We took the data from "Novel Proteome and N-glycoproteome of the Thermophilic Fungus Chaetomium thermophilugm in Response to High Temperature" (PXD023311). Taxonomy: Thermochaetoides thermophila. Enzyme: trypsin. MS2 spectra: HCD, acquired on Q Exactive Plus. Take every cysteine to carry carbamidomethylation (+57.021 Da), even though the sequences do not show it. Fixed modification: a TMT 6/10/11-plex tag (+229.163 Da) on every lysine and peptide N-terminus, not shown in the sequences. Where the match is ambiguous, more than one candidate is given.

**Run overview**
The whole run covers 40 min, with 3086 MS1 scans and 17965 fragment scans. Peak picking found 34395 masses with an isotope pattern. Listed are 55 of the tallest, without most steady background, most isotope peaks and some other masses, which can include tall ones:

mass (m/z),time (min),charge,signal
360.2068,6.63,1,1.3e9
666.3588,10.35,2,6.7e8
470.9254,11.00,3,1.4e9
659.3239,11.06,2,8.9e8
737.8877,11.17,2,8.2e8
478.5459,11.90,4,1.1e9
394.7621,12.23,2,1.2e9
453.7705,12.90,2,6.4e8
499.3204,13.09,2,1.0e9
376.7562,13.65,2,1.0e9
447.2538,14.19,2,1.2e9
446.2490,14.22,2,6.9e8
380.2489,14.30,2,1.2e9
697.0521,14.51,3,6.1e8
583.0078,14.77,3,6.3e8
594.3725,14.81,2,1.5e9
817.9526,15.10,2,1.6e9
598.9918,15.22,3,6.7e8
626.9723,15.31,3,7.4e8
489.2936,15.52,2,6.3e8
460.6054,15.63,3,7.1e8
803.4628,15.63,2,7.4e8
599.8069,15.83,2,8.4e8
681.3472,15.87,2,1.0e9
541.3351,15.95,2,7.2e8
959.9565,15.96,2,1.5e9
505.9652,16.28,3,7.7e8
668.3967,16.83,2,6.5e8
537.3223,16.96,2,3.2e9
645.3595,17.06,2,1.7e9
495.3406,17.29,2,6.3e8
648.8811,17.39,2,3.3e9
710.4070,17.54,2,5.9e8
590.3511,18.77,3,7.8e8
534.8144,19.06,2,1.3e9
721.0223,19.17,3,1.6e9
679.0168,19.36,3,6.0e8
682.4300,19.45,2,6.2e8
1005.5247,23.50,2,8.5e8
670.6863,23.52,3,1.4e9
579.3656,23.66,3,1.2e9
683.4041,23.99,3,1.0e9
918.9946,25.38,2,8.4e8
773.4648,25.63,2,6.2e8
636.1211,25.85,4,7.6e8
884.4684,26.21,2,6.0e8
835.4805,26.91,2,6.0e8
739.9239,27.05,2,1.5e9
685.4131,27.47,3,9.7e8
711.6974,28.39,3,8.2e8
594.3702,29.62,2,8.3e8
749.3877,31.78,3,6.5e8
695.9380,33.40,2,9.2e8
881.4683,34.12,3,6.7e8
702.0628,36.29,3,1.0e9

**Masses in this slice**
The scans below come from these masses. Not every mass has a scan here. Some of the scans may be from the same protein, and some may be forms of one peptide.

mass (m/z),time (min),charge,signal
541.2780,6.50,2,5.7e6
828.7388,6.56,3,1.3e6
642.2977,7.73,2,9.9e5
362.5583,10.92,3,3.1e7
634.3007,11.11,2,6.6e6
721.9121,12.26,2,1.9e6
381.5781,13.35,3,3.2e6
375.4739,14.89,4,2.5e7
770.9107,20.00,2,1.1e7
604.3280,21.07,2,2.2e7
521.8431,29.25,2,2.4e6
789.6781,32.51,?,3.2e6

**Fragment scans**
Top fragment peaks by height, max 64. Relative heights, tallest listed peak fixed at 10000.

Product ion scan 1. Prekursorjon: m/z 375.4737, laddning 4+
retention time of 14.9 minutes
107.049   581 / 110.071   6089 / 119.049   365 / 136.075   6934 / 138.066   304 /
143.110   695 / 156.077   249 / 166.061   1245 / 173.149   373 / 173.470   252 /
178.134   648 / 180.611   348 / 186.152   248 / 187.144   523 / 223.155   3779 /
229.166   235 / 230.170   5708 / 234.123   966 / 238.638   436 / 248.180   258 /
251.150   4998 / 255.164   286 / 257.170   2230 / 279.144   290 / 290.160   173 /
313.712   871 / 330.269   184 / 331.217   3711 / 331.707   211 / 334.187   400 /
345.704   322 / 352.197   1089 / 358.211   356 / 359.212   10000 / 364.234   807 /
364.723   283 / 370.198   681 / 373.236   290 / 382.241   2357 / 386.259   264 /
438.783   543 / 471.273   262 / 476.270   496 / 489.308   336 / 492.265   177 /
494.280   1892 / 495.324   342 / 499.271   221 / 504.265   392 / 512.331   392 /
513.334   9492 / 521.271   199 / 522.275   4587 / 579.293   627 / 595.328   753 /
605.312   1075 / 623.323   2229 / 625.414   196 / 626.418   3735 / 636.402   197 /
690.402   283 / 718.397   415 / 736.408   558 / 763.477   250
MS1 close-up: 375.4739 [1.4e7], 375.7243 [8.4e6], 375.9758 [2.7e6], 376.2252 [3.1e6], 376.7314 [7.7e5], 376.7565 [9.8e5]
Fragment annotation: b1 = 359.212; y2 = 513.334; imm(Y) = 136.075; imm(H) = 110.071; tag ion = 230.170; internal-IH = 251.150; b2 = 522.275; internal-IH-CO = 223.155; y3 = 626.418; a1 = 331.217; y4(2+) = 382.241; y2(2+) = 257.170; b3 = 623.323; a2 = 494.280; internal-TIH = 352.197; b3-H2O = 605.312; y3(2+) = 313.712; internal-IHL = 364.234; a3 = 595.328; b4 = 736.408; y5(2+) = 438.783; b4-H2O = 718.397; internal-TIH-H2O = 334.187; b2-H2O = 504.265; y2-H2O = 495.324; y6(2+) = 489.308; y4(3+) = 255.164; y4 = 763.477
Plausible peptides:
1. EYTIHLHK | 0.99

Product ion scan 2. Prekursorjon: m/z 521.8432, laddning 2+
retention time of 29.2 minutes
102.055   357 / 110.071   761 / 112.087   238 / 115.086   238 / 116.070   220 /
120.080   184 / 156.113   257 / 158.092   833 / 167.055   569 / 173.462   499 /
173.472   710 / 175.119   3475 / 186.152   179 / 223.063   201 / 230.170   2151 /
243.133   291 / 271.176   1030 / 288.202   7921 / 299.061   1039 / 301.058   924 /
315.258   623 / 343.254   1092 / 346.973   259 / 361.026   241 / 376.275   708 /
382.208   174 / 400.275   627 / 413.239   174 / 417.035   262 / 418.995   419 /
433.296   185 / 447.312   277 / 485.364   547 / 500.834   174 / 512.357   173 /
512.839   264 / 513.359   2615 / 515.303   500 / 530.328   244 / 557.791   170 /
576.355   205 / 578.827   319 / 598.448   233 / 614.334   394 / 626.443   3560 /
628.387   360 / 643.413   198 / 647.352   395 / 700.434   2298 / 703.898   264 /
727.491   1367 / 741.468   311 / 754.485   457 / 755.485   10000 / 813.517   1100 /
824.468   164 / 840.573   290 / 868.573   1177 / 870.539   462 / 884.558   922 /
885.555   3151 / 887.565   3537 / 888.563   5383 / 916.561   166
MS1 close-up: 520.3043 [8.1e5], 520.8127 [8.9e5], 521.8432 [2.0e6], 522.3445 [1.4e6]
Fragment annotation: b5 = 755.485; y2 = 288.202; b4 = 626.443; y1 = 175.119; b3 = 513.359; y6 = 700.434; tag ion = 230.170; a5 = 727.491; b6 = 868.573; b1 = 343.254; y2-NH3 = 271.176; y1-NH3 = 158.092; b2 = 400.275; a1 = 315.258; a3 = 485.364; imm(E) = 102.055; internal-LE = 243.133; a6 = 840.573; parent-H2O(2+) = 512.839; y4 = 530.328; imm(R-NH3) = 112.087; a4 = 598.448; y5 = 643.413; internal-GLLE = 413.239
Plausible peptides:
1. LGLLELR | 0.99

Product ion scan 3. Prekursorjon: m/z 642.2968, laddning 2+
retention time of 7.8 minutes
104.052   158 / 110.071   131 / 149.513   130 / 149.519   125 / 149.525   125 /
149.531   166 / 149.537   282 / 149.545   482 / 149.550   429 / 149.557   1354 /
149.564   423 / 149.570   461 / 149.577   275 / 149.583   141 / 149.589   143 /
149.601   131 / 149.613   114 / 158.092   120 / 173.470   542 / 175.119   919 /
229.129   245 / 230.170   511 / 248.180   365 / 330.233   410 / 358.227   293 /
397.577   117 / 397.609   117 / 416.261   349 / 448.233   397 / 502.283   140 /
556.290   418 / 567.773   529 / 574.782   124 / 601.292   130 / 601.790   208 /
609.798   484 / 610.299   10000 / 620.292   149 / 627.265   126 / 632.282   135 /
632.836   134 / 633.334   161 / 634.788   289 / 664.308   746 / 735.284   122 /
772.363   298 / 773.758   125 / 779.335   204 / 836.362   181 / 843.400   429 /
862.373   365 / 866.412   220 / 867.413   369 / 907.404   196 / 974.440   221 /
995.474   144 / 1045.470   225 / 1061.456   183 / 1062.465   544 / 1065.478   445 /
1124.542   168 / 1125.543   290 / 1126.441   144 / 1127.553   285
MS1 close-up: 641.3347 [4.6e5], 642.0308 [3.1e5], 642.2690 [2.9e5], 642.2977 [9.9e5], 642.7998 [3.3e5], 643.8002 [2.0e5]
Fragment annotation: parent-CH4SO(2+) = 610.299; y1 = 175.119; y6 = 664.308; tag ion = 230.170; b6-CH4SO = 843.400; b3-CH4SO = 556.290; a1 = 330.233; y4 = 448.233; y8-CH4SO = 862.373; b5-CH4SO = 772.363; b1 = 358.227; y2-NH3 = 229.129; b7-CH4SO = 974.440; y7 = 779.335; b6 = 907.404; b5 = 836.362; imm(M) = 104.052; b3 = 620.292; y1-NH3 = 158.092
Plausible peptides:
1. QM[Oxidation]DSEAMAR | 0.90

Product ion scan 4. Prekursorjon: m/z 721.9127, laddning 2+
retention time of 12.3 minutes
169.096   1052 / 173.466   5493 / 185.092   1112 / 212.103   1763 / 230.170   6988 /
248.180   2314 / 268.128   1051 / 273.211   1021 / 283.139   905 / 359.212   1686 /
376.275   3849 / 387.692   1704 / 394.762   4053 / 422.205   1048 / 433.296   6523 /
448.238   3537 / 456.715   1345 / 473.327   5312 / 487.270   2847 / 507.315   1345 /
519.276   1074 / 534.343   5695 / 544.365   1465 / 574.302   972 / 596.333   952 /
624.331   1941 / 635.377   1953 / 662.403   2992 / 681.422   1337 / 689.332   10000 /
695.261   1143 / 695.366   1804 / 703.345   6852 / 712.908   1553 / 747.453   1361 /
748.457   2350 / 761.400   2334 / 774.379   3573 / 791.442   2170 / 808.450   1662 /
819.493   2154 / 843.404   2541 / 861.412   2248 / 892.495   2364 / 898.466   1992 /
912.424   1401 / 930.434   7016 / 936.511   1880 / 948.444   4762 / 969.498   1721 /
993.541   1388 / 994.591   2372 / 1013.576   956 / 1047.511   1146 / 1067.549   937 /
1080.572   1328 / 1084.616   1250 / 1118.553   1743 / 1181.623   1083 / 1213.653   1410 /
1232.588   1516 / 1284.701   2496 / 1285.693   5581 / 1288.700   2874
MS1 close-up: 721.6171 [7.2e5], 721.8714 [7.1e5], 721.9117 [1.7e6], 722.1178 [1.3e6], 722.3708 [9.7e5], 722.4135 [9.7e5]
Fragment annotation: tag ion = 230.170; y1 = 376.275; b3 = 487.270; y4 = 748.457; y5 = 819.493; y3 = 635.377; b4 = 624.331; b7 = 936.511; b5 = 695.366; b1 = 359.212; b6 = 808.450; parent-H2O(2+) = 712.908; y2 = 507.315; y8 = 1084.616; y7 = 1013.576; a4 = 596.333; b8 = 1067.549
Plausible peptides:
1. EAGHALQMK | 0.99

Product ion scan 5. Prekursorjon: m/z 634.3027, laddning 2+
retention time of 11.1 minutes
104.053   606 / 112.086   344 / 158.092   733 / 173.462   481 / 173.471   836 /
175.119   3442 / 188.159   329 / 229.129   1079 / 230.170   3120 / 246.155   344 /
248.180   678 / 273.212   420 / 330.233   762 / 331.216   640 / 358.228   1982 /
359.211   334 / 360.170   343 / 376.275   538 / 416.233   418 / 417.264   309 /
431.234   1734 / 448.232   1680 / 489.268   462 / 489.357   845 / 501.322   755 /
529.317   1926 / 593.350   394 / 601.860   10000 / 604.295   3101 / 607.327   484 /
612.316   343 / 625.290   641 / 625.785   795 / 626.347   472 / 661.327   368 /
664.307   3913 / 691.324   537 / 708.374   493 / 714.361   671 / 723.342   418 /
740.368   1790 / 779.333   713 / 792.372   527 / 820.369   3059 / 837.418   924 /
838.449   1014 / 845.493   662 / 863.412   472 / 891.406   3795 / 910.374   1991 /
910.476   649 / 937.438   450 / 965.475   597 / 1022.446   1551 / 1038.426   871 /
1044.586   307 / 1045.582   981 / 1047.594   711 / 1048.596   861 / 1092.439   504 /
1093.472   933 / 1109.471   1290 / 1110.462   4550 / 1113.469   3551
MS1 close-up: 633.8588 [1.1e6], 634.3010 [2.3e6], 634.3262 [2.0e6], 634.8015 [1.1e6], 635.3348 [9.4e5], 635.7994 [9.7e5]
Relative to scan 3, this peptide measures about 15.99 Da lighter. The peaks in common include that scan's b1, y1, y4, y6 and y7. Shifted by that mass: that scan's b3 to 604.295, b5 to 820.369, b6 to 891.406.
Fragment annotation: y6 = 664.307; b6 = 891.406; y1 = 175.119; tag ion = 230.170; b3 = 604.295; b5 = 820.369; y8 = 910.374; b1 = 358.228; y4 = 448.232; b7 = 1022.446; y2-NH3 = 229.129; parent-NH3(2+) = 625.785; a1 = 330.233; y1-NH3 = 158.092; y7 = 779.333; parent-H2O(2+) = 625.290; imm(M) = 104.053; b4 = 691.324; a5 = 792.372; a6 = 863.412; b2 = 489.268; imm(R-NH3) = 112.086; y2 = 246.155; y3-NH3 = 360.170
Plausible peptides:
1. QMDSEAMAR | 0.99
Another precursor seems to contribute: TFETEQQR, charge 2, m/z 634.33; its peaks: y3 = 431.234; b3 = 607.327; y5 = 661.327; b4 = 708.374; b5 = 837.418; y7 = 937.438; b6 = 965.475

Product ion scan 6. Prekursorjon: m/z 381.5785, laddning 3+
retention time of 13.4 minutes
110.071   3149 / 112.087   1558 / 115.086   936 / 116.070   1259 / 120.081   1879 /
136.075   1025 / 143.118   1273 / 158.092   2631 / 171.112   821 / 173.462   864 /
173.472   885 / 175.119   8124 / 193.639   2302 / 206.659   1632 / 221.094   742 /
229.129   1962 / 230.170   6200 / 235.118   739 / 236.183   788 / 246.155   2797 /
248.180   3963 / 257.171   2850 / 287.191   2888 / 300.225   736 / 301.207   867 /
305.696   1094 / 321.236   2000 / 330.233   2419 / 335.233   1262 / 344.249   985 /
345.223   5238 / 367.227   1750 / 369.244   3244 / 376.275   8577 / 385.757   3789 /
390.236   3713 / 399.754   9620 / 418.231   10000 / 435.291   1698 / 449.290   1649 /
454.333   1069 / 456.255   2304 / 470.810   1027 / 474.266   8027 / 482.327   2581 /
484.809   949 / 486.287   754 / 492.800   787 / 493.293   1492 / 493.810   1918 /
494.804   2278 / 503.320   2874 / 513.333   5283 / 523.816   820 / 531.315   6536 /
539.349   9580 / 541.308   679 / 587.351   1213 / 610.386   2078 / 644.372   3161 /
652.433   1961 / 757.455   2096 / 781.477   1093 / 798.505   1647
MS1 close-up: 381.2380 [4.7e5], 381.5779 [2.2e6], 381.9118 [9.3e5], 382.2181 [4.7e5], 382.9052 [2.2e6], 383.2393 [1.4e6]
Fragment annotation: b5(2+) = 399.754; b3-NH3 = 539.349; y1 = 175.119; y4 = 474.266; tag ion = 230.170; y3 = 345.223; y6 = 644.372; y2 = 246.155; y1-NH3 = 158.092; b2-NH3 = 482.327; y4-H2O = 456.255; b1(2+) = 193.639; y7 = 757.455; y2-NH3 = 229.129; b4-NH3 = 652.433; b6(2+) = 449.290; b5 = 798.505; imm(R-NH3) = 112.087; internal-LG-CO = 143.118; b4(2+) = 335.233; y5 = 587.351; b5-NH3 = 781.477; b7(2+) = 484.809; internal-LG = 171.112
Plausible peptides:
1. RLGIEVAR | 0.99

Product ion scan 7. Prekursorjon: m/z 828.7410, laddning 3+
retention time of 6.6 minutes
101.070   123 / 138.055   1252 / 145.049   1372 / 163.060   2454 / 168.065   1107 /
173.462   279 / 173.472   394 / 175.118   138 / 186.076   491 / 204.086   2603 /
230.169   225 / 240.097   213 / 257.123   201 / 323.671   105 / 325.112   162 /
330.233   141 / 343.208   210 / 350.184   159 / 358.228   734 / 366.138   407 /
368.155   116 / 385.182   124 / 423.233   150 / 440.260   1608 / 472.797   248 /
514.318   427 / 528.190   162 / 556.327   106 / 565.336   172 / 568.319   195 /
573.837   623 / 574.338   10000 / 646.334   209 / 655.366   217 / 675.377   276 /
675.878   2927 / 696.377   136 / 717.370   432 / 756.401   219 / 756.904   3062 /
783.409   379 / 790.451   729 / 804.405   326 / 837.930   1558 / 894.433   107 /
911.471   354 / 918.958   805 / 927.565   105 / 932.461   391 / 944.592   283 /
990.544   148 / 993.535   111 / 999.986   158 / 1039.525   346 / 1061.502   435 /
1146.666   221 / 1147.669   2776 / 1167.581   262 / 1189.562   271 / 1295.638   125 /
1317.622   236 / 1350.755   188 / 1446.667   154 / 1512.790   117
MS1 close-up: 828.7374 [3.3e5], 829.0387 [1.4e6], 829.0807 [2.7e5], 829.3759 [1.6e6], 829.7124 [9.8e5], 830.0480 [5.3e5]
Fragment annotation: y4 = 440.260; b2 = 358.228; b9 = 1061.502; b6 = 717.370; b8 = 932.461; y7 = 783.409; y8 = 911.471; y9 = 1039.525; b7 = 804.405; b10 = 1189.562; y10 = 1167.581; b11 = 1317.622; tag ion = 230.169; y3 = 343.208; b5 = 646.334; y5 = 568.319; y4-NH3 = 423.233; a2 = 330.233; y1 = 175.118; y6 = 696.377; y11 = 1295.638; imm(Q) = 101.070; y8-NH3 = 894.433
Plausible peptides:
1. AGSNSASQEQQQQQSQQPPAR | 0.99

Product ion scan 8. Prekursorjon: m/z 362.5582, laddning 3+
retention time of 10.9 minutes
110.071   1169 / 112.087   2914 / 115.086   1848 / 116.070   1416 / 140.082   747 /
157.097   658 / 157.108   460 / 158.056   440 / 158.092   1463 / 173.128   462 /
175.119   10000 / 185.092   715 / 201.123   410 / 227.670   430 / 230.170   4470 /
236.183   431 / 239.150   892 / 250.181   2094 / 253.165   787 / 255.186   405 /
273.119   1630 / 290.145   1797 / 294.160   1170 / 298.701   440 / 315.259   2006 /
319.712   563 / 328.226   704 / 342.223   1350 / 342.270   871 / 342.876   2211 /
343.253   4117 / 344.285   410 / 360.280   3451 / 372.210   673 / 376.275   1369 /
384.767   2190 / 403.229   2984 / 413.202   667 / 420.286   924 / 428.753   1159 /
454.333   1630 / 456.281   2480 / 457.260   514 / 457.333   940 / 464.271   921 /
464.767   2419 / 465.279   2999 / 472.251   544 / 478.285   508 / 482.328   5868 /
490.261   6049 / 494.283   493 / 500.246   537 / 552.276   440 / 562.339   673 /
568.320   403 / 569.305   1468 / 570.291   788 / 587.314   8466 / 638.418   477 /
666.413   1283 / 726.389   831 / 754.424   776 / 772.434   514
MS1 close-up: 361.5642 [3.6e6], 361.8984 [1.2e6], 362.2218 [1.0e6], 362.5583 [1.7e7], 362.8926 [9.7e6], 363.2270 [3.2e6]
Fragment annotation: y1 = 175.119; y5 = 587.314; y4 = 490.261; b2-NH3 = 482.328; tag ion = 230.170; b1 = 343.253; y3 = 403.229; imm(R-NH3) = 112.087; b6(2+) = 456.281; b2(2+) = 250.181; a1 = 315.259; y2 = 290.145; y2-NH3 = 273.119; y5-H2O = 569.305; y1-NH3 = 158.092; b4(2+) = 342.223; b4-NH3 = 666.413; y5(2+) = 294.160; y6-NH3 = 726.389; y5-NH3 = 570.291; internal-PS = 185.092; y6(2+) = 372.210; internal-PSLD = 413.202; internal-PS-CO = 157.097; y4-H2O = 472.251; internal-SL-CO = 173.128; y1-H2O = 157.108; internal-SL = 201.123
Plausible peptides:
1. LRPSLDR | 0.99

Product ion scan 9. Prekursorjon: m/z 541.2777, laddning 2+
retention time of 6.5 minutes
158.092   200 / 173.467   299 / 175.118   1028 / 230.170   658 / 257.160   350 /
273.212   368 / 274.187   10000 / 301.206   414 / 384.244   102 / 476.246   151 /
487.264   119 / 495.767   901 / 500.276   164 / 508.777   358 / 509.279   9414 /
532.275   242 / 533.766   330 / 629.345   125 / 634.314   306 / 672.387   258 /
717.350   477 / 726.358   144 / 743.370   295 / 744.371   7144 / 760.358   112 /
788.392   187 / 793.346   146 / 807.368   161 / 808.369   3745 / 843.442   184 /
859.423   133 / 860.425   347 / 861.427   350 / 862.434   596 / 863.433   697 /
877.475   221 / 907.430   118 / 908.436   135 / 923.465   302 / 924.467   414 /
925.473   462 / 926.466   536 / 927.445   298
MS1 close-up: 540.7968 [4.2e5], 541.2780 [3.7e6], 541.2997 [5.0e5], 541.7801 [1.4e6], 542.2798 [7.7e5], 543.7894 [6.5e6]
Fragment annotation: y2 = 274.187; parent-CH4SO(2+) = 509.279; b6-CH4SO = 744.371; b6 = 808.369; y1 = 175.118; tag ion = 230.170; y7-CH4SO = 717.350; b1 = 301.206; a1 = 273.212; y2-NH3 = 257.160; y6 = 634.314; parent-H2O(2+) = 532.275; y1-NH3 = 158.092; b7-CH4SO = 843.442; y4 = 476.246; b7 iso1 = 908.436; b5-CH4SO = 629.345; b7 = 907.430; b2-CH4SO = 384.244
Plausible peptides:
1. AM[Oxidation]GTSDVR | 0.99

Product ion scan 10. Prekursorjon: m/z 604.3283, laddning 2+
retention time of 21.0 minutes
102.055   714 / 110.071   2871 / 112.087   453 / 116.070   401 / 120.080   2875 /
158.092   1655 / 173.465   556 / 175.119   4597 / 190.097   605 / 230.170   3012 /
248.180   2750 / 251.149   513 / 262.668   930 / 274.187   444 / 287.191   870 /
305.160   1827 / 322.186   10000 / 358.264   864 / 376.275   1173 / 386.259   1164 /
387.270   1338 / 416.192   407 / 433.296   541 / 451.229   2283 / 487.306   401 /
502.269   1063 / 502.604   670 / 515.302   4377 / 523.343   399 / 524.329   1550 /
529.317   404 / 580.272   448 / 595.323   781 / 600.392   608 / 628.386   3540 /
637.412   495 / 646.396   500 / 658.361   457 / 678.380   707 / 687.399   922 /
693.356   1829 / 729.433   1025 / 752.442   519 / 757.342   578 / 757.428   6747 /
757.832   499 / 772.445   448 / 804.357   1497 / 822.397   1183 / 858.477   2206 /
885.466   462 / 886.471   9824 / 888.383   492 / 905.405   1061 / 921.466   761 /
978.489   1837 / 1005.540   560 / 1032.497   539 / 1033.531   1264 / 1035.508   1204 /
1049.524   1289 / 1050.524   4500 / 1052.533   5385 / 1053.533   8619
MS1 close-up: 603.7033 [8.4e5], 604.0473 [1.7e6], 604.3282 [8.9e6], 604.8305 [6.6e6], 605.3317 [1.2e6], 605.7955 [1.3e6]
Fragment annotation: y2 = 322.186; b6 = 886.471; b5 = 757.428; y1 = 175.119; b3 = 515.302; b4 = 628.386; tag ion = 230.170; imm(F) = 120.080; y3 = 451.229; a6 = 858.477; y5 = 693.356; y2-NH3 = 305.160; y1-NH3 = 158.092; b7 = 1033.531; y6 = 822.397; b2 = 386.259; a5 = 729.433; b1 = 287.191; a2 = 358.264; parent-H2O(2+) = 595.323; y7 = 921.466; imm(E) = 102.055; a4 = 600.392; a7 = 1005.540; imm(R-NH3) = 112.087; y4 = 580.272; a3 = 487.306
Plausible peptides:
1. GVEIEEFR | 0.99

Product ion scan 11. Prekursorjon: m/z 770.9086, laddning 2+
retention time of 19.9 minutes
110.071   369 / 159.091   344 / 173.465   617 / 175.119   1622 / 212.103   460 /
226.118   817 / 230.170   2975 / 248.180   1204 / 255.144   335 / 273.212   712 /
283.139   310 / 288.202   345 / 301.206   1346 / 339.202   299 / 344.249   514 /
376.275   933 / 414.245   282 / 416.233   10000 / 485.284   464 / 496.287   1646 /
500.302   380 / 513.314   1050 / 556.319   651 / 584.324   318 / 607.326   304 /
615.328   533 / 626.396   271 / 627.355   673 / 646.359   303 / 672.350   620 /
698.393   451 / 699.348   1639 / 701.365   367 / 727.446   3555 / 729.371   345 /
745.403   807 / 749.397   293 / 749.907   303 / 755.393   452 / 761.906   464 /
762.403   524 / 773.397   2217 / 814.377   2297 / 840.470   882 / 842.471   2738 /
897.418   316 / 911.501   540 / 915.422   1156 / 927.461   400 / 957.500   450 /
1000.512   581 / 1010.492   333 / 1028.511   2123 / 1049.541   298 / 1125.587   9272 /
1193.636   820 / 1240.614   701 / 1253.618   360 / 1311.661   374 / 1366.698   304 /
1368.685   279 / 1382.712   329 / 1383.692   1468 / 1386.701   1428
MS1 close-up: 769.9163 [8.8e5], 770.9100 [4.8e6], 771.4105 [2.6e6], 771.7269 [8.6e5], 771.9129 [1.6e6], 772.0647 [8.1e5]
Fragment annotation: b2 = 416.233; y10 = 1125.587; y6 = 727.446; tag ion = 230.170; y7 = 842.471; b6 = 814.377; b8 = 1028.511; y4-NH3 = 496.287; b5 = 699.348; y1 = 175.119; b1 = 301.206; b7 = 915.422; y4 = 513.314; internal-PQ = 226.118; a1 = 273.212; y11 = 1240.614; a8 = 1000.512; parent-NH3(2+) = 762.403; parent-H2O(2+) = 761.906; y8 = 957.500; b10 = 1253.618; y2 = 288.202; b8-H2O = 1010.492; b4 = 584.324; b7-H2O = 897.418; b11 = 1366.698; internal-LPQ = 339.202; y5 = 626.396
Plausible peptides:
1. ADPADDTLPQLR | 0.99

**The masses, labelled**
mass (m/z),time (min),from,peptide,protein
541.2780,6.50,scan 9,AM[Oxidation]GTSDVR,Putative 60S ribosomal protein (G0SD68)
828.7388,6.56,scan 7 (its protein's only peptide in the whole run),AGSNSASQEQQQQQSQQPPAR,Putative GTP binding protein (G0S788) (rests on one peptide)
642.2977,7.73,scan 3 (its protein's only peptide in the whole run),QM[Oxidation]DSEAMAR,Pumilio domain-containing protein (G0RZ87) (rests on one peptide)
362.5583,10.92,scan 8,LRPSLDR,Zn(2)-C6 fungal-type domain-containing protein (G0SD53)
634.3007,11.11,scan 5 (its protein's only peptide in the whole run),QMDSEAMAR,Pumilio domain-containing protein (G0RZ87) (rests on one peptide)
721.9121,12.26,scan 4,EAGHALQMK,Zn(2)-C6 fungal-type domain-containing protein (G0SD53)
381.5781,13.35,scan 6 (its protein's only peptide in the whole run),RLGIEVAR,ribose-phosphate diphosphokinase (G0S6S9) (rests on one peptide)
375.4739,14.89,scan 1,EYTIHLHK,Putative 60S ribosomal protein (G0SD68)
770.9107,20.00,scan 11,ADPADDTLPQLR,Zn(2)-C6 fungal-type domain-containing protein (G0SD53)
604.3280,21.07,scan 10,GVEIEEFR,Histidinol-phosphatase (G0S3U1)
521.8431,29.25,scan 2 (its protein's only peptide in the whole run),LGLLELR,Sacsin/Nov domain-containing protein (G0SGU0) (rests on one peptide)
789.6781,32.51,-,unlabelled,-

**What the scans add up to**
- Scans 1 and 9: 2 peptides of Putative 60S ribosomal protein (CTHT_0059140, G0SD68, Chaetomium thermophilum). These scans cover residues 19-26 and 51-58 of its 120 residues.
- Scans 4, 8 and 11: 3 peptides of Zn(2)-C6 fungal-type domain-containing protein (CTHT_0050850, G0SD53, Chaetomium thermophilum). These scans cover residues 127-138 and 730-745 of its 1236 residues.